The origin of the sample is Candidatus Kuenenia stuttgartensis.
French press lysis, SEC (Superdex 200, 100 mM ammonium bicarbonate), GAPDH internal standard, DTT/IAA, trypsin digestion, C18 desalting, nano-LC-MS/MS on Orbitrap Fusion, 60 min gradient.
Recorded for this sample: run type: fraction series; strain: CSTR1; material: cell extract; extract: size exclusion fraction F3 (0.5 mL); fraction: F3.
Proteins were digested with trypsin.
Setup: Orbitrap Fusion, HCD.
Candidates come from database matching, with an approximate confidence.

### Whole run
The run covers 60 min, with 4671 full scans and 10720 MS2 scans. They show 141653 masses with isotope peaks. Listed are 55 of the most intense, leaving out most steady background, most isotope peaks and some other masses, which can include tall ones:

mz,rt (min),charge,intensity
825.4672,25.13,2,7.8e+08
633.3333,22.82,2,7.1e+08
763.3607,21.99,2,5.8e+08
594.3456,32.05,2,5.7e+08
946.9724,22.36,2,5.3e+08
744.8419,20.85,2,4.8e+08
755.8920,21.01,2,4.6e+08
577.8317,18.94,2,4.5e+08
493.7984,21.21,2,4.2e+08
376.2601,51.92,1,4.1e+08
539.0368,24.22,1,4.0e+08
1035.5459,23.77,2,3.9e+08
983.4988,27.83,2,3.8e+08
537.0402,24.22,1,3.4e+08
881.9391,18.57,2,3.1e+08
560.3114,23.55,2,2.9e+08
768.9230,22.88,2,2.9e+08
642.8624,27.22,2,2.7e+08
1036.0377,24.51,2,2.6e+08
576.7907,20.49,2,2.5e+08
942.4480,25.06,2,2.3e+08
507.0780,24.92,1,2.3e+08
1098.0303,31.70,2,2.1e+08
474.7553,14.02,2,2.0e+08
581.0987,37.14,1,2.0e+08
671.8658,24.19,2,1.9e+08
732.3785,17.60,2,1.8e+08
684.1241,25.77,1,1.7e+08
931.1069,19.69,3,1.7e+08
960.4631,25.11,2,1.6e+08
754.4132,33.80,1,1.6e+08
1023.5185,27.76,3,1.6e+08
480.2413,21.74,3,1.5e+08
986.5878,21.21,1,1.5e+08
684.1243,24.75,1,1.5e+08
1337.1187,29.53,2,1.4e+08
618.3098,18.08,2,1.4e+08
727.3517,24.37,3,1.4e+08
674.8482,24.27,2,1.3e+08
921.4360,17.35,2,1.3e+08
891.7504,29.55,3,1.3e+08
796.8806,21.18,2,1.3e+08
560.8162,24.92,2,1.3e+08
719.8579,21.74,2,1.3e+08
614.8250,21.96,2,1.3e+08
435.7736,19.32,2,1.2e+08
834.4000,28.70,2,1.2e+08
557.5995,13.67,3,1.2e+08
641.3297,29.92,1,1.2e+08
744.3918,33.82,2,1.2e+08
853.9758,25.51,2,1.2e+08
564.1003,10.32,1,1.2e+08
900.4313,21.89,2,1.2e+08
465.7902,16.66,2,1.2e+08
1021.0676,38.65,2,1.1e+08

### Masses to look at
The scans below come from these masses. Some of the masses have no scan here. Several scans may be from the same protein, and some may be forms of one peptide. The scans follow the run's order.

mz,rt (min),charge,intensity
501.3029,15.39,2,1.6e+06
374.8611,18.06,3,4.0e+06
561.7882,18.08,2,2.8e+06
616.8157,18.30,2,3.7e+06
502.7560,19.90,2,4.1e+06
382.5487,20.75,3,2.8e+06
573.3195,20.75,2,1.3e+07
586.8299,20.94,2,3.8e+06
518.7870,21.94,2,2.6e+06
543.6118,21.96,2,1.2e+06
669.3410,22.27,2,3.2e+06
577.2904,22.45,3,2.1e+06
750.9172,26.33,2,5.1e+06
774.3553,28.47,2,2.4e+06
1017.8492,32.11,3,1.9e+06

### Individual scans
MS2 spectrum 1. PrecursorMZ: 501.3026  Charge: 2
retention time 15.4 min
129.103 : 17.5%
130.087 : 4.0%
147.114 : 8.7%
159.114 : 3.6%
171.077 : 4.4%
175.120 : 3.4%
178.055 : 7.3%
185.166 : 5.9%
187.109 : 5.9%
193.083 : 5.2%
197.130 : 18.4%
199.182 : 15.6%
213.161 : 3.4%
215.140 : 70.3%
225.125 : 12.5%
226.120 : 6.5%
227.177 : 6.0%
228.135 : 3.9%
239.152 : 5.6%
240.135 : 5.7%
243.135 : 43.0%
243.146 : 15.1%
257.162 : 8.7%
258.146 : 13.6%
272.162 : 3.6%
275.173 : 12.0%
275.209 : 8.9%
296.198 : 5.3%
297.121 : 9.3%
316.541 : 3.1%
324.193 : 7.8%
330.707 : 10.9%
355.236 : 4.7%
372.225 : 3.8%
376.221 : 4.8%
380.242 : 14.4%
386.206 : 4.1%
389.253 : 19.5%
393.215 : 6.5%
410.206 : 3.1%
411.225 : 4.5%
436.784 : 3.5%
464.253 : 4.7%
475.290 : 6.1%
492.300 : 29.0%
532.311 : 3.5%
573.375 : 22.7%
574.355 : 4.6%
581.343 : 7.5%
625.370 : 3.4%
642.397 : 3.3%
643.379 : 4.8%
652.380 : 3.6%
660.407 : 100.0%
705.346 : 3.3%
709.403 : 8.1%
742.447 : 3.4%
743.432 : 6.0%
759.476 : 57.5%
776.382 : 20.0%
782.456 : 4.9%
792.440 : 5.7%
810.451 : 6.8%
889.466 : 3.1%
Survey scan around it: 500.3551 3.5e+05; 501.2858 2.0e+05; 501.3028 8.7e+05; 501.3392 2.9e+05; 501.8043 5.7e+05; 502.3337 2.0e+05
Proposed sequence: ELVSAINKK
Probability: 99%
Fragment matches:
129.103 : 17.5% [y1-18]
130.087 : 4.0% [y1-17]
147.114 : 8.7% [y1]
159.114 : 3.6% [internal VS-28]
171.077 : 4.4% [unassigned]
175.120 : 3.4% [unassigned]
178.055 : 7.3% [unassigned]
185.166 : 5.9% [internal LV-28]
187.109 : 5.9% [internal VS]
193.083 : 5.2% [unassigned]
197.130 : 18.4% [unassigned]
199.182 : 15.6% [unassigned]
213.161 : 3.4% [internal LV]
215.140 : 70.3% [a2]
225.125 : 12.5% [b2-18]
226.120 : 6.5% [unassigned]
227.177 : 6.0% [unassigned]
228.135 : 3.9% [internal IN]
239.152 : 5.6% [unassigned]
240.135 : 5.7% [internal VSA-18]
243.135 : 43.0% [b2]
243.146 : 15.1% [internal NK]
257.162 : 8.7% [unassigned]
258.146 : 13.6% [internal VSA]
272.162 : 3.6% [internal SAI]
275.173 : 12.0% [unassigned]
275.209 : 8.9% [y2]
296.198 : 5.3% [unassigned]
297.121 : 9.3% [unassigned]
316.541 : 3.1% [unassigned]
324.193 : 7.8% [b3-18]
330.707 : 10.9% [y6^2]
355.236 : 4.7% [unassigned]
372.225 : 3.8% [y3-17]
376.221 : 4.8% [unassigned]
380.242 : 14.4% [y7^2]
386.206 : 4.1% [internal SAIN]
389.253 : 19.5% [y3]
393.215 : 6.5% [unassigned]
410.206 : 3.1% [unassigned]
411.225 : 4.5% [b4-18]
436.784 : 3.5% [y8^2]
464.253 : 4.7% [unassigned]
475.290 : 6.1% [unassigned]
492.300 : 29.0% [prec-18^2]
532.311 : 3.5% [unassigned]
573.375 : 22.7% [y5]
574.355 : 4.6% [unassigned]
581.343 : 7.5% [unassigned]
625.370 : 3.4% [unassigned]
642.397 : 3.3% [y6-18]
643.379 : 4.8% [y6-17]
652.380 : 3.6% [unassigned]
660.407 : 100.0% [y6]
705.346 : 3.3% [unassigned]
709.403 : 8.1% [unassigned]
742.447 : 3.4% [y7-17]
743.432 : 6.0% [unassigned]
759.476 : 57.5% [y7]
776.382 : 20.0% [unassigned]
782.456 : 4.9% [unassigned]
792.440 : 5.7% [unassigned]
810.451 : 6.8% [unassigned]
889.466 : 3.1% [unassigned]

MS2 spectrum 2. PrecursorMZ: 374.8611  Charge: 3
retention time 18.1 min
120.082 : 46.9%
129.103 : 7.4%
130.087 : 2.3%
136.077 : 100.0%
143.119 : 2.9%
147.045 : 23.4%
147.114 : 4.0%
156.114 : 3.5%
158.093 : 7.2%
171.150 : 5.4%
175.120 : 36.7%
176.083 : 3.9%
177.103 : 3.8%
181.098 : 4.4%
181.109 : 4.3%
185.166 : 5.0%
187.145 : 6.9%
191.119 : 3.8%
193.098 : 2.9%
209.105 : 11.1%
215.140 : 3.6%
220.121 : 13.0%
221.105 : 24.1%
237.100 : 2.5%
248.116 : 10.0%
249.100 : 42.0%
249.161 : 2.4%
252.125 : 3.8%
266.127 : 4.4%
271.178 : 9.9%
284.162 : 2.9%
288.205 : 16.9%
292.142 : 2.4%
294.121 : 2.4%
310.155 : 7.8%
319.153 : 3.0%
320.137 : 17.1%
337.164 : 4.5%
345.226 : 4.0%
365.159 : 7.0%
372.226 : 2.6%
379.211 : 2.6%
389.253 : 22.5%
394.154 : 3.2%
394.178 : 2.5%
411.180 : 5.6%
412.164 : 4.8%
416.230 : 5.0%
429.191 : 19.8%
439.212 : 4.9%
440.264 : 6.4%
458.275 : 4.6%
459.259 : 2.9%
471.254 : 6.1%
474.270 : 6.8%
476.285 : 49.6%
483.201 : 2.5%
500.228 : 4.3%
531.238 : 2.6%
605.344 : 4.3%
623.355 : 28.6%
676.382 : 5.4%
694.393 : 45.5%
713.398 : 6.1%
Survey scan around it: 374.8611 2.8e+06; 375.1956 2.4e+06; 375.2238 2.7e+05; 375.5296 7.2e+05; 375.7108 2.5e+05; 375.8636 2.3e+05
Proposed sequence: YQHAFSTIR
Probability: 99%
Fragment matches:
120.082 : 46.9% [immonium F]
129.103 : 7.4% [unassigned]
130.087 : 2.3% [unassigned]
136.077 : 100.0% [immonium Y]
143.119 : 2.9% [unassigned]
147.045 : 23.4% [unassigned]
147.114 : 4.0% [unassigned]
156.114 : 3.5% [unassigned]
158.093 : 7.2% [y1-17]
171.150 : 5.4% [unassigned]
175.120 : 36.7% [y1]
176.083 : 3.9% [unassigned]
177.103 : 3.8% [unassigned]
181.098 : 4.4% [unassigned]
181.109 : 4.3% [internal HA-28]
185.166 : 5.0% [unassigned]
187.145 : 6.9% [internal TI-28]
191.119 : 3.8% [unassigned]
193.098 : 2.9% [unassigned]
209.105 : 11.1% [internal HA]
215.140 : 3.6% [internal TI]
220.121 : 13.0% [unassigned]
221.105 : 24.1% [unassigned]
237.100 : 2.5% [unassigned]
248.116 : 10.0% [unassigned]
249.100 : 42.0% [unassigned]
249.161 : 2.4% [unassigned]
252.125 : 3.8% [unassigned]
266.127 : 4.4% [internal QH]
271.178 : 9.9% [y2-17]
284.162 : 2.9% [unassigned]
288.205 : 16.9% [y2]
292.142 : 2.4% [unassigned]
294.121 : 2.4% [unassigned]
310.155 : 7.8% [unassigned]
319.153 : 3.0% [unassigned]
320.137 : 17.1% [unassigned]
337.164 : 4.5% [internal QHA]
345.226 : 4.0% [unassigned]
365.159 : 7.0% [unassigned]
372.226 : 2.6% [y3-17]
379.211 : 2.6% [unassigned]
389.253 : 22.5% [y3]
394.154 : 3.2% [unassigned]
394.178 : 2.5% [unassigned]
411.180 : 5.6% [b3-18]
412.164 : 4.8% [b3-17]
416.230 : 5.0% [y7^2]
429.191 : 19.8% [b3]
439.212 : 4.9% [unassigned]
440.264 : 6.4% [unassigned]
458.275 : 4.6% [y4-18]
459.259 : 2.9% [y4-17]
471.254 : 6.1% [y8-18^2]
474.270 : 6.8% [unassigned]
476.285 : 49.6% [y4]
483.201 : 2.5% [b4-17]
500.228 : 4.3% [b4]
531.238 : 2.6% [unassigned]
605.344 : 4.3% [y5-18]
623.355 : 28.6% [y5]
676.382 : 5.4% [y6-18]
694.393 : 45.5% [y6]
713.398 : 6.1% [unassigned]

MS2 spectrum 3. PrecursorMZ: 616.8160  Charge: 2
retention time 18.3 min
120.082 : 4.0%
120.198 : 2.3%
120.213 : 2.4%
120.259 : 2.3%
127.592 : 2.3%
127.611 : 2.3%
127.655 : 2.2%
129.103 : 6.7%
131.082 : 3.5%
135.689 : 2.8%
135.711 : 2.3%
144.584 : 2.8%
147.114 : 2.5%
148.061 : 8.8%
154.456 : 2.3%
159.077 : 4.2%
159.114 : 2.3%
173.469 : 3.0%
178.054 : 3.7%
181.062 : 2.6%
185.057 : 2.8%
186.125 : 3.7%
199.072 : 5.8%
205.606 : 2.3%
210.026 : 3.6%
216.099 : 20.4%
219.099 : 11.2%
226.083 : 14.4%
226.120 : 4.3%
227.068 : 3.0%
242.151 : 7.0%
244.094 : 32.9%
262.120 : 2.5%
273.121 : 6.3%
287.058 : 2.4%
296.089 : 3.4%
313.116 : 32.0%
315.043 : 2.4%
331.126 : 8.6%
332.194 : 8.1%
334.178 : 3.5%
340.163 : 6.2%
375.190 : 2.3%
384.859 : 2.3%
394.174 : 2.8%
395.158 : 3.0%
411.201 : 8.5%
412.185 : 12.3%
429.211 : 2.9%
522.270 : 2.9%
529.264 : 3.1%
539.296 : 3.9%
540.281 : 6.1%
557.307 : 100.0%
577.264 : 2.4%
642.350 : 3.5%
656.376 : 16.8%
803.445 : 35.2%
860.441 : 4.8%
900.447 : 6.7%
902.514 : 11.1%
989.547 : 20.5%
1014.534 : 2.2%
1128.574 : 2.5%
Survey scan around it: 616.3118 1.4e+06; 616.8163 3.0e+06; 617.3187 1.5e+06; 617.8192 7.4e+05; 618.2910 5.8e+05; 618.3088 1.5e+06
Proposed sequence: NESVFVPQNAK
Probability: 99%
Fragment matches:
120.082 : 4.0% [immonium F]
120.198 : 2.3% [unassigned]
120.213 : 2.4% [unassigned]
120.259 : 2.3% [unassigned]
127.592 : 2.3% [unassigned]
127.611 : 2.3% [unassigned]
127.655 : 2.2% [unassigned]
129.103 : 6.7% [y1-18]
131.082 : 3.5% [unassigned]
135.689 : 2.8% [unassigned]
135.711 : 2.3% [unassigned]
144.584 : 2.8% [unassigned]
147.114 : 2.5% [y1]
148.061 : 8.8% [unassigned]
154.456 : 2.3% [unassigned]
159.077 : 4.2% [unassigned]
159.114 : 2.3% [unassigned]
173.469 : 3.0% [unassigned]
178.054 : 3.7% [unassigned]
181.062 : 2.6% [unassigned]
185.057 : 2.8% [unassigned]
186.125 : 3.7% [unassigned]
199.072 : 5.8% [unassigned]
205.606 : 2.3% [unassigned]
210.026 : 3.6% [unassigned]
216.099 : 20.4% [a2]
219.099 : 11.2% [unassigned]
226.083 : 14.4% [b2-18]
226.120 : 4.3% [internal PQ]
227.068 : 3.0% [b2-17]
242.151 : 7.0% [unassigned]
244.094 : 32.9% [b2]
262.120 : 2.5% [unassigned]
273.121 : 6.3% [unassigned]
287.058 : 2.4% [unassigned]
296.089 : 3.4% [unassigned]
313.116 : 32.0% [b3-18]
315.043 : 2.4% [unassigned]
331.126 : 8.6% [b3]
332.194 : 8.1% [y3]
334.178 : 3.5% [internal SVF]
340.163 : 6.2% [internal PQN]
375.190 : 2.3% [unassigned]
384.859 : 2.3% [unassigned]
394.174 : 2.8% [unassigned]
395.158 : 3.0% [unassigned]
411.201 : 8.5% [internal PQNA]
412.185 : 12.3% [b4-18]
429.211 : 2.9% [unassigned]
522.270 : 2.9% [unassigned]
529.264 : 3.1% [unassigned]
539.296 : 3.9% [unassigned]
540.281 : 6.1% [y5-17]
557.307 : 100.0% [y5]
577.264 : 2.4% [b5]
642.350 : 3.5% [unassigned]
656.376 : 16.8% [y6]
803.445 : 35.2% [y7]
860.441 : 4.8% [unassigned]
900.447 : 6.7% [unassigned]
902.514 : 11.1% [y8]
989.547 : 20.5% [y9]
1014.534 : 2.2% [unassigned]
1128.574 : 2.5% [unassigned]

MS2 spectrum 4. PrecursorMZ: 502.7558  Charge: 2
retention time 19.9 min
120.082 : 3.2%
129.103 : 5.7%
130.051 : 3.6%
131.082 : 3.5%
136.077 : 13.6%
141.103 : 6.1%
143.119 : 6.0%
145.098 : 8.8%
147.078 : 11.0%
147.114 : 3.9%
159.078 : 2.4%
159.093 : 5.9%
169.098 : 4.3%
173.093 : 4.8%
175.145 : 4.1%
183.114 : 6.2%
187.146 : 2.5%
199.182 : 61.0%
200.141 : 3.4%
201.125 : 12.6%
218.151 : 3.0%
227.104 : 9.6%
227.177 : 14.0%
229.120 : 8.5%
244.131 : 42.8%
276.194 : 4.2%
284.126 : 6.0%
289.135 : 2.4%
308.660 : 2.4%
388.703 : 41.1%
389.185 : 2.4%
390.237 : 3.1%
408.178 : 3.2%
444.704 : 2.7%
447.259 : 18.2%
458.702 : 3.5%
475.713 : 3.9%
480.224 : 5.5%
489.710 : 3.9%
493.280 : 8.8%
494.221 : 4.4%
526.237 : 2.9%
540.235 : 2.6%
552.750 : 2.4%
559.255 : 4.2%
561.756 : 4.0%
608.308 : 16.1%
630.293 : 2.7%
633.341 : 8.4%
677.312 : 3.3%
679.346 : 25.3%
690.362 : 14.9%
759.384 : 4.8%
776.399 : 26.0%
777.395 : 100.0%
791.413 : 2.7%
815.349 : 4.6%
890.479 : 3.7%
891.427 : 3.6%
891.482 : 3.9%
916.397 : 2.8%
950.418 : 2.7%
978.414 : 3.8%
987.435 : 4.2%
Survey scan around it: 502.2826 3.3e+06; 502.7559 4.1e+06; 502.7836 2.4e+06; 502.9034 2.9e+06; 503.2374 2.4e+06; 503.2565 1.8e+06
Proposed sequence: IDPADFQAK
Probability: 99%
Fragment matches:
120.082 : 3.2% [immonium F]
129.103 : 5.7% [y1-18]
130.051 : 3.6% [unassigned]
131.082 : 3.5% [unassigned]
136.077 : 13.6% [unassigned]
141.103 : 6.1% [unassigned]
143.119 : 6.0% [unassigned]
145.098 : 8.8% [unassigned]
147.078 : 11.0% [unassigned]
147.114 : 3.9% [y1]
159.078 : 2.4% [unassigned]
159.093 : 5.9% [unassigned]
169.098 : 4.3% [unassigned]
173.093 : 4.8% [unassigned]
175.145 : 4.1% [unassigned]
183.114 : 6.2% [unassigned]
187.146 : 2.5% [unassigned]
199.182 : 61.0% [unassigned]
200.141 : 3.4% [y2-18]
201.125 : 12.6% [a2]
218.151 : 3.0% [y2]
227.104 : 9.6% [unassigned]
227.177 : 14.0% [unassigned]
229.120 : 8.5% [b2]
244.131 : 42.8% [unassigned]
276.194 : 4.2% [unassigned]
284.126 : 6.0% [internal DPA]
289.135 : 2.4% [unassigned]
308.660 : 2.4% [unassigned]
388.703 : 41.1% [y7^2]
389.185 : 2.4% [unassigned]
390.237 : 3.1% [unassigned]
408.178 : 3.2% [unassigned]
444.704 : 2.7% [unassigned]
447.259 : 18.2% [unassigned]
458.702 : 3.5% [unassigned]
475.713 : 3.9% [unassigned]
480.224 : 5.5% [unassigned]
489.710 : 3.9% [unassigned]
493.280 : 8.8% [y4]
494.221 : 4.4% [unassigned]
526.237 : 2.9% [unassigned]
540.235 : 2.6% [unassigned]
552.750 : 2.4% [unassigned]
559.255 : 4.2% [internal PADFQ]
561.756 : 4.0% [unassigned]
608.308 : 16.1% [y5]
630.293 : 2.7% [internal PADFQA]
633.341 : 8.4% [unassigned]
677.312 : 3.3% [unassigned]
679.346 : 25.3% [y6]
690.362 : 14.9% [unassigned]
759.384 : 4.8% [unassigned]
776.399 : 26.0% [y7]
777.395 : 100.0% [unassigned]
791.413 : 2.7% [unassigned]
815.349 : 4.6% [unassigned]
890.479 : 3.7% [unassigned]
891.427 : 3.6% [y8]
891.482 : 3.9% [unassigned]
916.397 : 2.8% [unassigned]
950.418 : 2.7% [unassigned]
978.414 : 3.8% [unassigned]
987.435 : 4.2% [unassigned]

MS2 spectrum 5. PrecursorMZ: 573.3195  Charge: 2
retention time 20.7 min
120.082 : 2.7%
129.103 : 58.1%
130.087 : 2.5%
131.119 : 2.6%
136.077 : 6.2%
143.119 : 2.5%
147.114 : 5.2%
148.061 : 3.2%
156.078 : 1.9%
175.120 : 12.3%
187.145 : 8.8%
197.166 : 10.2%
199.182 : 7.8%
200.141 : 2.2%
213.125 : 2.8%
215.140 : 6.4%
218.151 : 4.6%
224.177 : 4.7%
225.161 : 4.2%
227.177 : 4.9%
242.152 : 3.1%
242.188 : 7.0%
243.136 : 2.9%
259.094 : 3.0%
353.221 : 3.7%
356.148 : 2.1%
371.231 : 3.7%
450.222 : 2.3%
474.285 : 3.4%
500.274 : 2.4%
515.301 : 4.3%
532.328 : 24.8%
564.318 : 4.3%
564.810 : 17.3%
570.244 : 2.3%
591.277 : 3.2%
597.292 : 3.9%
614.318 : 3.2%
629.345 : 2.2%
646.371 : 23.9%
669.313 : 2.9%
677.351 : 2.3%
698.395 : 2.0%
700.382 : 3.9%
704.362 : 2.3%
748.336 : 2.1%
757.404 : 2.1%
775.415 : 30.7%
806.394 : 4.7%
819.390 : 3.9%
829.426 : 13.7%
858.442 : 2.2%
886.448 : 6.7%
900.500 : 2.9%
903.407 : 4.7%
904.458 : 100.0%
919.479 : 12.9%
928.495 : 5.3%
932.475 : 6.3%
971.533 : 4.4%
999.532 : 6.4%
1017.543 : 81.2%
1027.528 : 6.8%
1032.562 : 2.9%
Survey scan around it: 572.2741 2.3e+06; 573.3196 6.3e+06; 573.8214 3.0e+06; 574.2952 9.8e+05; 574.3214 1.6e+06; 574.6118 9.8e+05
Proposed sequence: KLEENPFIR
Probability: 99%
Fragment matches:
120.082 : 2.7% [immonium F]
129.103 : 58.1% [unassigned]
130.087 : 2.5% [unassigned]
131.119 : 2.6% [unassigned]
136.077 : 6.2% [unassigned]
143.119 : 2.5% [unassigned]
147.114 : 5.2% [unassigned]
148.061 : 3.2% [unassigned]
156.078 : 1.9% [unassigned]
175.120 : 12.3% [y1]
187.145 : 8.8% [unassigned]
197.166 : 10.2% [unassigned]
199.182 : 7.8% [unassigned]
200.141 : 2.2% [unassigned]
213.125 : 2.8% [unassigned]
215.140 : 6.4% [internal LE-28]
218.151 : 4.6% [unassigned]
224.177 : 4.7% [b2-18]
225.161 : 4.2% [b2-17]
227.177 : 4.9% [unassigned]
242.152 : 3.1% [unassigned]
242.188 : 7.0% [b2]
243.136 : 2.9% [internal LE]
259.094 : 3.0% [internal EE]
353.221 : 3.7% [b3-18]
356.148 : 2.1% [unassigned]
371.231 : 3.7% [b3]
450.222 : 2.3% [unassigned]
474.285 : 3.4% [unassigned]
500.274 : 2.4% [b4]
515.301 : 4.3% [y4-17]
532.328 : 24.8% [y4]
564.318 : 4.3% [prec-18^2]
564.810 : 17.3% [prec-17^2]
570.244 : 2.3% [unassigned]
591.277 : 3.2% [unassigned]
597.292 : 3.9% [b5-17]
614.318 : 3.2% [b5]
629.345 : 2.2% [y5-17]
646.371 : 23.9% [y5]
669.313 : 2.9% [unassigned]
677.351 : 2.3% [unassigned]
698.395 : 2.0% [unassigned]
700.382 : 3.9% [unassigned]
704.362 : 2.3% [unassigned]
748.336 : 2.1% [unassigned]
757.404 : 2.1% [y6-18]
775.415 : 30.7% [y6]
806.394 : 4.7% [unassigned]
819.390 : 3.9% [unassigned]
829.426 : 13.7% [unassigned]
858.442 : 2.2% [b7]
886.448 : 6.7% [y7-18]
900.500 : 2.9% [unassigned]
903.407 : 4.7% [unassigned]
904.458 : 100.0% [y7]
919.479 : 12.9% [unassigned]
928.495 : 5.3% [unassigned]
932.475 : 6.3% [unassigned]
971.533 : 4.4% [b8]
999.532 : 6.4% [y8-18]
1017.543 : 81.2% [y8]
1027.528 : 6.8% [unassigned]
1032.562 : 2.9% [unassigned]

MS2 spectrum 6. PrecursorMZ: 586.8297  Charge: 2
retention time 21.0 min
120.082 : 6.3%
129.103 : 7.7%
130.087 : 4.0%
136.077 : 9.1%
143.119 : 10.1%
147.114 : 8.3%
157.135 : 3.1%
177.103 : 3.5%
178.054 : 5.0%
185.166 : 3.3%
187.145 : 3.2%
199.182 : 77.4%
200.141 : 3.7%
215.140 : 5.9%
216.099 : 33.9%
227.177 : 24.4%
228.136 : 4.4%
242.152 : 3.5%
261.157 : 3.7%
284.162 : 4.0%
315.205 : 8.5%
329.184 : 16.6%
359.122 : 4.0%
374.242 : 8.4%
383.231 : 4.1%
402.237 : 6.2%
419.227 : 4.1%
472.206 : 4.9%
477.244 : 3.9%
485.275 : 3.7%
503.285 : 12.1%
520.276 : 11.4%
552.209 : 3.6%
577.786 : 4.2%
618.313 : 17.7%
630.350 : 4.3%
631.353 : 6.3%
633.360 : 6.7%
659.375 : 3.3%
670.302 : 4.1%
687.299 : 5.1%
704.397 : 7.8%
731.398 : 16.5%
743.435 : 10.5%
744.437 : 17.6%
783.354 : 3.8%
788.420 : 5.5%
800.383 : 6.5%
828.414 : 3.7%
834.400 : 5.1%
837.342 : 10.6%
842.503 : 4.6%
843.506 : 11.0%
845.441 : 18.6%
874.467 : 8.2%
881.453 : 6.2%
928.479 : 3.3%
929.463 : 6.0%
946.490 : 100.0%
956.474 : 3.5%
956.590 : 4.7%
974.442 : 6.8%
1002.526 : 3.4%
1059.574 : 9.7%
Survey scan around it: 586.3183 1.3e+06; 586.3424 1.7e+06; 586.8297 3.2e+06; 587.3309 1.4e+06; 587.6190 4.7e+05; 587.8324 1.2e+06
Proposed sequence: IITNLDENIK
Probability: 99%
Fragment matches:
120.082 : 6.3% [unassigned]
129.103 : 7.7% [y1-18]
130.087 : 4.0% [y1-17]
136.077 : 9.1% [unassigned]
143.119 : 10.1% [unassigned]
147.114 : 8.3% [y1]
157.135 : 3.1% [unassigned]
177.103 : 3.5% [unassigned]
178.054 : 5.0% [unassigned]
185.166 : 3.3% [unassigned]
187.145 : 3.2% [internal IT-28]
199.182 : 77.4% [a2]
200.141 : 3.7% [internal NL-28]
215.140 : 5.9% [internal IT]
216.099 : 33.9% [internal TN]
227.177 : 24.4% [b2]
228.136 : 4.4% [internal NL]
242.152 : 3.5% [unassigned]
261.157 : 3.7% [unassigned]
284.162 : 4.0% [unassigned]
315.205 : 8.5% [unassigned]
329.184 : 16.6% [internal ITN]
359.122 : 4.0% [internal DEN]
374.242 : 8.4% [y3]
383.231 : 4.1% [unassigned]
402.237 : 6.2% [unassigned]
419.227 : 4.1% [unassigned]
472.206 : 4.9% [internal NLDE]
477.244 : 3.9% [unassigned]
485.275 : 3.7% [y4-18]
503.285 : 12.1% [y4]
520.276 : 11.4% [unassigned]
552.209 : 3.6% [unassigned]
577.786 : 4.2% [unassigned]
618.313 : 17.7% [y5]
630.350 : 4.3% [unassigned]
631.353 : 6.3% [unassigned]
633.360 : 6.7% [unassigned]
659.375 : 3.3% [unassigned]
670.302 : 4.1% [unassigned]
687.299 : 5.1% [unassigned]
704.397 : 7.8% [unassigned]
731.398 : 16.5% [y6]
743.435 : 10.5% [unassigned]
744.437 : 17.6% [unassigned]
783.354 : 3.8% [unassigned]
788.420 : 5.5% [unassigned]
800.383 : 6.5% [unassigned]
828.414 : 3.7% [y7-17]
834.400 : 5.1% [unassigned]
837.342 : 10.6% [unassigned]
842.503 : 4.6% [unassigned]
843.506 : 11.0% [unassigned]
845.441 : 18.6% [y7]
874.467 : 8.2% [unassigned]
881.453 : 6.2% [unassigned]
928.479 : 3.3% [y8-18]
929.463 : 6.0% [y8-17]
946.490 : 100.0% [y8]
956.474 : 3.5% [unassigned]
956.590 : 4.7% [unassigned]
974.442 : 6.8% [unassigned]
1002.526 : 3.4% [unassigned]
1059.574 : 9.7% [y9]

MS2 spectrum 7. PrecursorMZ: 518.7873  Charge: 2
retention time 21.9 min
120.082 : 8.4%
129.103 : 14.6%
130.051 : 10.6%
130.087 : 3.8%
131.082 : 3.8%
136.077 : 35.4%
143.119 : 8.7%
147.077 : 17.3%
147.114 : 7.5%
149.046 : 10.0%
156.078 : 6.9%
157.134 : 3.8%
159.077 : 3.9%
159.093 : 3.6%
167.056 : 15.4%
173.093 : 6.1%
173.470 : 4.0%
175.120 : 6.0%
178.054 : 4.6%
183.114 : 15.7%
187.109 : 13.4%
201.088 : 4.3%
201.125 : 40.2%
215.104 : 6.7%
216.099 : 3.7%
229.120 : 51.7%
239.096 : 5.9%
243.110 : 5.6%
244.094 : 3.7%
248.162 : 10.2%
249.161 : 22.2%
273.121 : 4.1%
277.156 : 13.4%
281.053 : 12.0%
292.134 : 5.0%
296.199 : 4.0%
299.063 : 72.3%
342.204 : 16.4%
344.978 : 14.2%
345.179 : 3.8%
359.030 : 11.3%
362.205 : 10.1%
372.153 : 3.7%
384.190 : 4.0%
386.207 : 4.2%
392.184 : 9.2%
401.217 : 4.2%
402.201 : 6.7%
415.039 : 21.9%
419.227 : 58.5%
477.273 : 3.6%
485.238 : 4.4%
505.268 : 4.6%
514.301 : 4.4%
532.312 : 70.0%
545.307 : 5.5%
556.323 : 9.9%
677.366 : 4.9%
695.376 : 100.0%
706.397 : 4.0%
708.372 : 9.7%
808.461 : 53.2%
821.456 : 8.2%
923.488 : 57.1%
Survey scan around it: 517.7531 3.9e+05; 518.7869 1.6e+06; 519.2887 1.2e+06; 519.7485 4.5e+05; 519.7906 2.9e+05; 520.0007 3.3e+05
Proposed sequence: IDIYIGNTK
Probability: 99%
Fragment matches:
120.082 : 8.4% [unassigned]
129.103 : 14.6% [y1-18]
130.051 : 10.6% [unassigned]
130.087 : 3.8% [y1-17]
131.082 : 3.8% [unassigned]
136.077 : 35.4% [immonium Y]
143.119 : 8.7% [unassigned]
147.077 : 17.3% [unassigned]
147.114 : 7.5% [y1]
149.046 : 10.0% [unassigned]
156.078 : 6.9% [unassigned]
157.134 : 3.8% [unassigned]
159.077 : 3.9% [unassigned]
159.093 : 3.6% [unassigned]
167.056 : 15.4% [unassigned]
173.093 : 6.1% [unassigned]
173.470 : 4.0% [unassigned]
175.120 : 6.0% [unassigned]
178.054 : 4.6% [unassigned]
183.114 : 15.7% [unassigned]
187.109 : 13.4% [unassigned]
201.088 : 4.3% [unassigned]
201.125 : 40.2% [a2]
215.104 : 6.7% [unassigned]
216.099 : 3.7% [internal NT]
229.120 : 51.7% [b2]
239.096 : 5.9% [unassigned]
243.110 : 5.6% [unassigned]
244.094 : 3.7% [unassigned]
248.162 : 10.2% [y2]
249.161 : 22.2% [internal IY-28]
273.121 : 4.1% [internal GNT]
277.156 : 13.4% [internal IY]
281.053 : 12.0% [unassigned]
292.134 : 5.0% [unassigned]
296.199 : 4.0% [unassigned]
299.063 : 72.3% [unassigned]
342.204 : 16.4% [b3]
344.978 : 14.2% [unassigned]
345.179 : 3.8% [y3-17]
359.030 : 11.3% [unassigned]
362.205 : 10.1% [y3]
372.153 : 3.7% [unassigned]
384.190 : 4.0% [unassigned]
386.207 : 4.2% [internal IGNT]
392.184 : 9.2% [internal DIY]
401.217 : 4.2% [y4-18]
402.201 : 6.7% [y4-17]
415.039 : 21.9% [unassigned]
419.227 : 58.5% [y4]
477.273 : 3.6% [a4]
485.238 : 4.4% [unassigned]
505.268 : 4.6% [b4]
514.301 : 4.4% [y5-18]
532.312 : 70.0% [y5]
545.307 : 5.5% [unassigned]
556.323 : 9.9% [unassigned]
677.366 : 4.9% [y6-18]
695.376 : 100.0% [y6]
706.397 : 4.0% [unassigned]
708.372 : 9.7% [unassigned]
808.461 : 53.2% [y7]
821.456 : 8.2% [unassigned]
923.488 : 57.1% [y8]

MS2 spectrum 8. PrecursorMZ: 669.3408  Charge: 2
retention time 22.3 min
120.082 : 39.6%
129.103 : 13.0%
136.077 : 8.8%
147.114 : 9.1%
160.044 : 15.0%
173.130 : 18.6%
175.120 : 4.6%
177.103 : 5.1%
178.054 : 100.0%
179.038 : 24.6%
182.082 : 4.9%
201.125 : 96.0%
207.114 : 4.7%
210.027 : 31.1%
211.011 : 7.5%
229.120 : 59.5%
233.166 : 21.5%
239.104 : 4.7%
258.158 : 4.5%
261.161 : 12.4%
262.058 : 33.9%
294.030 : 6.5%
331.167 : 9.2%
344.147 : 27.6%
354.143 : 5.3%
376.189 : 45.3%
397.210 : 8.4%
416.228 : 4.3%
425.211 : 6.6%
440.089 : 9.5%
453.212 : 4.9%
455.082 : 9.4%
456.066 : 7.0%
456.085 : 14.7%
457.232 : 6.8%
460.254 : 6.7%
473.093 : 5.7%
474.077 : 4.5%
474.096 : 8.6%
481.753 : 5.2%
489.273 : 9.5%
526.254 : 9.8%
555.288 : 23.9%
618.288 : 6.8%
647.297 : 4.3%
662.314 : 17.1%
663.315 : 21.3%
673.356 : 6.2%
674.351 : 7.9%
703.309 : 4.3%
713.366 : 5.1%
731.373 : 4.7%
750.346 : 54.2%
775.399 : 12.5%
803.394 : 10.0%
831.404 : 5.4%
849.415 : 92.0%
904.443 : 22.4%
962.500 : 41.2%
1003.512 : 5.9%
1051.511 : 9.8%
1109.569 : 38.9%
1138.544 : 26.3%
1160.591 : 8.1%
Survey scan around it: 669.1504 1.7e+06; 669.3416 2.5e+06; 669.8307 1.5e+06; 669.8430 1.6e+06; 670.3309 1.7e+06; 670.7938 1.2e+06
Proposed sequence: DIFIVSHESYK
Probability: 99%
Fragment matches:
120.082 : 39.6% [immonium F]
129.103 : 13.0% [y1-18]
136.077 : 8.8% [immonium Y]
147.114 : 9.1% [y1]
160.044 : 15.0% [unassigned]
173.130 : 18.6% [unassigned]
175.120 : 4.6% [unassigned]
177.103 : 5.1% [unassigned]
178.054 : 100.0% [unassigned]
179.038 : 24.6% [unassigned]
182.082 : 4.9% [unassigned]
201.125 : 96.0% [a2]
207.114 : 4.7% [unassigned]
210.027 : 31.1% [unassigned]
211.011 : 7.5% [unassigned]
229.120 : 59.5% [b2]
233.166 : 21.5% [internal IF-28]
239.104 : 4.7% [unassigned]
258.158 : 4.5% [unassigned]
261.161 : 12.4% [internal IF]
262.058 : 33.9% [unassigned]
294.030 : 6.5% [unassigned]
331.167 : 9.2% [unassigned]
344.147 : 27.6% [unassigned]
354.143 : 5.3% [internal SHE]
376.189 : 45.3% [b3]
397.210 : 8.4% [y3]
416.228 : 4.3% [unassigned]
425.211 : 6.6% [y7^2]
440.089 : 9.5% [unassigned]
453.212 : 4.9% [internal VSHE]
455.082 : 9.4% [unassigned]
456.066 : 7.0% [unassigned]
456.085 : 14.7% [unassigned]
457.232 : 6.8% [unassigned]
460.254 : 6.7% [unassigned]
473.093 : 5.7% [unassigned]
474.077 : 4.5% [unassigned]
474.096 : 8.6% [unassigned]
481.753 : 5.2% [y8^2]
489.273 : 9.5% [b4]
526.254 : 9.8% [y4]
555.288 : 23.9% [y9^2]
618.288 : 6.8% [unassigned]
647.297 : 4.3% [unassigned]
662.314 : 17.1% [unassigned]
663.315 : 21.3% [y5]
673.356 : 6.2% [unassigned]
674.351 : 7.9% [unassigned]
703.309 : 4.3% [unassigned]
713.366 : 5.1% [unassigned]
731.373 : 4.7% [unassigned]
750.346 : 54.2% [y6]
775.399 : 12.5% [unassigned]
803.394 : 10.0% [unassigned]
831.404 : 5.4% [y7-18]
849.415 : 92.0% [y7]
904.443 : 22.4% [unassigned]
962.500 : 41.2% [y8]
1003.512 : 5.9% [unassigned]
1051.511 : 9.8% [unassigned]
1109.569 : 38.9% [y9]
1138.544 : 26.3% [unassigned]
1160.591 : 8.1% [unassigned]

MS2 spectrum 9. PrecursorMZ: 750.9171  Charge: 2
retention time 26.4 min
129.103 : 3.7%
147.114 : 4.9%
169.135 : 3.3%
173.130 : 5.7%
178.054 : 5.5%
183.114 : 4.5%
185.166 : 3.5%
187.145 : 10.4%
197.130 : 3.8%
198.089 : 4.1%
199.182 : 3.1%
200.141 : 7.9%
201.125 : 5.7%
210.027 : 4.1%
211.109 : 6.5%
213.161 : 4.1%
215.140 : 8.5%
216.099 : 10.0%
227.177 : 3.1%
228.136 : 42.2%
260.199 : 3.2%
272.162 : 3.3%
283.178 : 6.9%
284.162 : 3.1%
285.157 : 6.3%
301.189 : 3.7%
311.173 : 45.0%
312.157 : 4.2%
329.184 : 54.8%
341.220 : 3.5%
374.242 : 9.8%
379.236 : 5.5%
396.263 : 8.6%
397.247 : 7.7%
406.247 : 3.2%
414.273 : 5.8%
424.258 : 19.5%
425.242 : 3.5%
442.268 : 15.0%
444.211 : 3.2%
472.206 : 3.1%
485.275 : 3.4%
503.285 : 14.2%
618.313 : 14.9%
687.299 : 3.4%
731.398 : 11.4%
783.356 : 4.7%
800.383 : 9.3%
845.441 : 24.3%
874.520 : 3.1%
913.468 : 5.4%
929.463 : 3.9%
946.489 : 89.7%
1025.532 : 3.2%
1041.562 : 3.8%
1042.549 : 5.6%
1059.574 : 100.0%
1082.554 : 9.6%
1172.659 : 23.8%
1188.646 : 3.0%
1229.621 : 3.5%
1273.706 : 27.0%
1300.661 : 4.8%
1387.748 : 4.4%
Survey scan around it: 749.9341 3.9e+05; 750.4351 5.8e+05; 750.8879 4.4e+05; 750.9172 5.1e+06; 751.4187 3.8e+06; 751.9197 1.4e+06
Relative to scan 6, this peptide measures about 328.17 Da heavier. Shared peaks include scan 6's y1, y3, y4, y5, y6, y7, y8 and y9.
Proposed sequence: INTIITNLDENIK
Probability: 99%
Fragment matches:
129.103 : 3.7% [y1-18]
147.114 : 4.9% [y1]
169.135 : 3.3% [unassigned]
173.130 : 5.7% [unassigned]
178.054 : 5.5% [unassigned]
183.114 : 4.5% [unassigned]
185.166 : 3.5% [unassigned]
187.145 : 10.4% [internal TI-28]
197.130 : 3.8% [internal TI-18]
198.089 : 4.1% [internal NT-18]
199.182 : 3.1% [internal II-28]
200.141 : 7.9% [a2]
201.125 : 5.7% [unassigned]
210.027 : 4.1% [unassigned]
211.109 : 6.5% [b2-17]
213.161 : 4.1% [unassigned]
215.140 : 8.5% [internal TI]
216.099 : 10.0% [internal NT]
227.177 : 3.1% [internal II]
228.136 : 42.2% [b2]
260.199 : 3.2% [y2]
272.162 : 3.3% [unassigned]
283.178 : 6.9% [unassigned]
284.162 : 3.1% [unassigned]
285.157 : 6.3% [unassigned]
301.189 : 3.7% [a3]
311.173 : 45.0% [b3-18]
312.157 : 4.2% [b3-17]
329.184 : 54.8% [b3]
341.220 : 3.5% [unassigned]
374.242 : 9.8% [y3]
379.236 : 5.5% [unassigned]
396.263 : 8.6% [unassigned]
397.247 : 7.7% [unassigned]
406.247 : 3.2% [unassigned]
414.273 : 5.8% [a4]
424.258 : 19.5% [b4-18]
425.242 : 3.5% [b4-17]
442.268 : 15.0% [b4]
444.211 : 3.2% [internal TNLD]
472.206 : 3.1% [internal NLDE]
485.275 : 3.4% [y4-18]
503.285 : 14.2% [y4]
618.313 : 14.9% [y5]
687.299 : 3.4% [unassigned]
731.398 : 11.4% [y6]
783.356 : 4.7% [unassigned]
800.383 : 9.3% [unassigned]
845.441 : 24.3% [y7]
874.520 : 3.1% [unassigned]
913.468 : 5.4% [unassigned]
929.463 : 3.9% [y8-17]
946.489 : 89.7% [y8]
1025.532 : 3.2% [unassigned]
1041.562 : 3.8% [y9-18]
1042.549 : 5.6% [y9-17]
1059.574 : 100.0% [y9]
1082.554 : 9.6% [unassigned]
1172.659 : 23.8% [y10]
1188.646 : 3.0% [unassigned]
1229.621 : 3.5% [unassigned]
1273.706 : 27.0% [y11]
1300.661 : 4.8% [unassigned]
1387.748 : 4.4% [y12]

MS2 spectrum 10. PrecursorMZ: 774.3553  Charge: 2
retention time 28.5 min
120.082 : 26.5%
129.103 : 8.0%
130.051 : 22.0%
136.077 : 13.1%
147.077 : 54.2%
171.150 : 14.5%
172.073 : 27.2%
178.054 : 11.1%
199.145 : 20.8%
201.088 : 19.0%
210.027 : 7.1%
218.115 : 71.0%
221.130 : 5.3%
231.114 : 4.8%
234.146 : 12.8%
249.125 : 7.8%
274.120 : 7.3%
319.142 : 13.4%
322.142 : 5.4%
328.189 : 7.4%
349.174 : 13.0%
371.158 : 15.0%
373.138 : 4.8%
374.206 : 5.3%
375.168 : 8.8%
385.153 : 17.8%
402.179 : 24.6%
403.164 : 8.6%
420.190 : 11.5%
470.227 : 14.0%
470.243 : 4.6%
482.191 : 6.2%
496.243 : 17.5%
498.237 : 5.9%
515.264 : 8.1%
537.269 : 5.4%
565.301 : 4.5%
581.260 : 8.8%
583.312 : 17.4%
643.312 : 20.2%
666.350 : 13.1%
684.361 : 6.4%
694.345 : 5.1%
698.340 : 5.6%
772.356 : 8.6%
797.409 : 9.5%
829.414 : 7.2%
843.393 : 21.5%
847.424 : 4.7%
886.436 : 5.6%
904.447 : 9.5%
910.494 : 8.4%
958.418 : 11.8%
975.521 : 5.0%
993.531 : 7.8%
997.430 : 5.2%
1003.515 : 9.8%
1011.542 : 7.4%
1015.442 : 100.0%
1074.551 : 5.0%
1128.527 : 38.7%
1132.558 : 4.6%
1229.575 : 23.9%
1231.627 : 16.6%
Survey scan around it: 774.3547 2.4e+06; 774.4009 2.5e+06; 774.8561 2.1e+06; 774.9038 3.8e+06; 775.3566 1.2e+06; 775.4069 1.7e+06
Proposed sequence: GNFTIGDAEFFDSK
Probability: 99%
Fragment matches:
120.082 : 26.5% [immonium F]
129.103 : 8.0% [y1-18]
130.051 : 22.0% [unassigned]
136.077 : 13.1% [unassigned]
147.077 : 54.2% [unassigned]
171.150 : 14.5% [unassigned]
172.073 : 27.2% [b2]
178.054 : 11.1% [unassigned]
199.145 : 20.8% [unassigned]
201.088 : 19.0% [internal AE]
210.027 : 7.1% [unassigned]
218.115 : 71.0% [unassigned]
221.130 : 5.3% [internal FT-28]
231.114 : 4.8% [internal FT-18]
234.146 : 12.8% [y2]
249.125 : 7.8% [internal FT]
274.120 : 7.3% [unassigned]
319.142 : 13.4% [b3]
322.142 : 5.4% [unassigned]
328.189 : 7.4% [unassigned]
349.174 : 13.0% [y3]
371.158 : 15.0% [unassigned]
373.138 : 4.8% [internal GDAE]
374.206 : 5.3% [unassigned]
375.168 : 8.8% [unassigned]
385.153 : 17.8% [unassigned]
402.179 : 24.6% [b4-18]
403.164 : 8.6% [b4-17]
420.190 : 11.5% [b4]
470.227 : 14.0% [unassigned]
470.243 : 4.6% [unassigned]
482.191 : 6.2% [unassigned]
496.243 : 17.5% [y4]
498.237 : 5.9% [unassigned]
515.264 : 8.1% [b5-18]
537.269 : 5.4% [unassigned]
565.301 : 4.5% [unassigned]
581.260 : 8.8% [unassigned]
583.312 : 17.4% [unassigned]
643.312 : 20.2% [y5]
666.350 : 13.1% [unassigned]
684.361 : 6.4% [unassigned]
694.345 : 5.1% [unassigned]
698.340 : 5.6% [unassigned]
772.356 : 8.6% [y6]
797.409 : 9.5% [unassigned]
829.414 : 7.2% [unassigned]
843.393 : 21.5% [y7]
847.424 : 4.7% [unassigned]
886.436 : 5.6% [unassigned]
904.447 : 9.5% [unassigned]
910.494 : 8.4% [unassigned]
958.418 : 11.8% [y8]
975.521 : 5.0% [unassigned]
993.531 : 7.8% [unassigned]
997.430 : 5.2% [y9-18]
1003.515 : 9.8% [unassigned]
1011.542 : 7.4% [unassigned]
1015.442 : 100.0% [y9]
1074.551 : 5.0% [unassigned]
1128.527 : 38.7% [y10]
1132.558 : 4.6% [unassigned]
1229.575 : 23.9% [y11]
1231.627 : 16.6% [unassigned]

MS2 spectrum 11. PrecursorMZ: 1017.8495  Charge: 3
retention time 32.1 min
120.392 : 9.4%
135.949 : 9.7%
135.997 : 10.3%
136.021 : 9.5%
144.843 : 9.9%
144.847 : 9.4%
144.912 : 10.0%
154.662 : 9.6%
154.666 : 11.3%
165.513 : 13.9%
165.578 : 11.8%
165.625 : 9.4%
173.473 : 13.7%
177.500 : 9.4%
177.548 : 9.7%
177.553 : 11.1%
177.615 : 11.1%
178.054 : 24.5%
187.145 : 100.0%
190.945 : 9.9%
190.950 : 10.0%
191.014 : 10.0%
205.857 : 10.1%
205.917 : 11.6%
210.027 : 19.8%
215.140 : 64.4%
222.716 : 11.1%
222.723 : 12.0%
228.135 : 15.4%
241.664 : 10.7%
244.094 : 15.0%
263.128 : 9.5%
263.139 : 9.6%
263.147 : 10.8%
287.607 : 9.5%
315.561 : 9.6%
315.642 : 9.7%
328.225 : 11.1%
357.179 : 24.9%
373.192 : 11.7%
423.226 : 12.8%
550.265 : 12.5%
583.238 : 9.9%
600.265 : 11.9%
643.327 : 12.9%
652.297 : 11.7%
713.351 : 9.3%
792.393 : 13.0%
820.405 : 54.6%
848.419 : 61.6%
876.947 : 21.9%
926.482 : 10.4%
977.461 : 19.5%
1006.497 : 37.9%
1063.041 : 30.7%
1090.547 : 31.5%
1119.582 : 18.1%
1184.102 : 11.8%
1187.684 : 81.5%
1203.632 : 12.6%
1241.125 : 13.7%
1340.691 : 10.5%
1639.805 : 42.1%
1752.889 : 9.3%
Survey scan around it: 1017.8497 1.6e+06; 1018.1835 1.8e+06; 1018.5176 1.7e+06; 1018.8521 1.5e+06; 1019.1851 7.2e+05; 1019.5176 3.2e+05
Proposed sequence: TILNENELIC(+57.02)VLPSDHIIEPVNDFEK
Probability: 99%
Fragment matches:
120.392 : 9.4% [unassigned]
135.949 : 9.7% [unassigned]
135.997 : 10.3% [unassigned]
136.021 : 9.5% [unassigned]
144.843 : 9.9% [unassigned]
144.847 : 9.4% [unassigned]
144.912 : 10.0% [unassigned]
154.662 : 9.6% [unassigned]
154.666 : 11.3% [unassigned]
165.513 : 13.9% [unassigned]
165.578 : 11.8% [unassigned]
165.625 : 9.4% [unassigned]
173.473 : 13.7% [unassigned]
177.500 : 9.4% [unassigned]
177.548 : 9.7% [unassigned]
177.553 : 11.1% [unassigned]
177.615 : 11.1% [unassigned]
178.054 : 24.5% [unassigned]
187.145 : 100.0% [a2]
190.945 : 9.9% [unassigned]
190.950 : 10.0% [unassigned]
191.014 : 10.0% [unassigned]
205.857 : 10.1% [unassigned]
205.917 : 11.6% [unassigned]
210.027 : 19.8% [unassigned]
215.140 : 64.4% [b2]
222.716 : 11.1% [unassigned]
222.723 : 12.0% [unassigned]
228.135 : 15.4% [internal LN]
241.664 : 10.7% [unassigned]
244.094 : 15.0% [internal NE]
263.128 : 9.5% [unassigned]
263.139 : 9.6% [unassigned]
263.147 : 10.8% [unassigned]
287.607 : 9.5% [unassigned]
315.561 : 9.6% [unassigned]
315.642 : 9.7% [unassigned]
328.225 : 11.1% [b3]
357.179 : 24.9% [internal LNE]
373.192 : 11.7% [internal IC(+57.02)V]
423.226 : 12.8% [y3]
550.265 : 12.5% [internal PSDHI]
583.238 : 9.9% [unassigned]
600.265 : 11.9% [unassigned]
643.327 : 12.9% [unassigned]
652.297 : 11.7% [y5]
713.351 : 9.3% [unassigned]
792.393 : 13.0% [unassigned]
820.405 : 54.6% [y14^2]
848.419 : 61.6% [y7]
876.947 : 21.9% [y15^2]
926.482 : 10.4% [y16^2]
977.461 : 19.5% [y8]
1006.497 : 37.9% [y17^2]
1063.041 : 30.7% [y18^2]
1090.547 : 31.5% [y9]
1119.582 : 18.1% [y19^2]
1184.102 : 11.8% [y20^2]
1187.684 : 81.5% [unassigned]
1203.632 : 12.6% [y10]
1241.125 : 13.7% [y21^2]
1340.691 : 10.5% [y11]
1639.805 : 42.1% [y14]
1752.889 : 9.3% [y15]

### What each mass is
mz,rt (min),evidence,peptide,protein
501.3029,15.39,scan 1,ELVSAINKK,cpsB
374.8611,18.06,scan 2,YQHAFSTIR,Uncharacterized protein (Q1Q3X0)
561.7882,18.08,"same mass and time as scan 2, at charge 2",YQHAFSTIR,Uncharacterized protein (Q1Q3X0)
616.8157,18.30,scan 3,NESVFVPQNAK,cpsB
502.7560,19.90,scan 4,IDPADFQAK,Uncharacterized protein (Q1Q3X0)
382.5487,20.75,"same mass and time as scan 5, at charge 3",KLEENPFIR,Uncharacterized protein (Q1Q3X0)
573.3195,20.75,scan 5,KLEENPFIR,Uncharacterized protein (Q1Q3X0)
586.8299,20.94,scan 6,IITNLDENIK,Uncharacterized protein (Q1Q3X0)
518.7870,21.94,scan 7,IDIYIGNTK,cpsB
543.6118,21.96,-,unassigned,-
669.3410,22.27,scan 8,DIFIVSHESYK,cpsB
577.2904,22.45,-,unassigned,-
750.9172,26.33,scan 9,INTIITNLDENIK,Uncharacterized protein (Q1Q3X0)
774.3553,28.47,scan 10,GNFTIGDAEFFDSK,cpsB
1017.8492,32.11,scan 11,TILNENELIC(+57.02)VLPSDHIIEPVNDFEK,cpsB

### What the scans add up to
- Scans 1, 3, 7, 8, 10 and 11: 6 peptides of mannose-1-phosphate guanylyltransferase (cpsB, A0A2C9CKK9, Kuenenia stuttgartiensis). These scans cover residues 66-76, 125-150, 299-312, 353-361, 420-428 and 434-444 of its 478 residues.
- Scans 2, 4, 5, 6 and 9: 5 peptides of Uncharacterized protein (kuste3943, Q1Q3X0, Kuenenia stuttgartiensis). These scans cover residues 30-42, 46-63 and 135-143 of its 193 residues.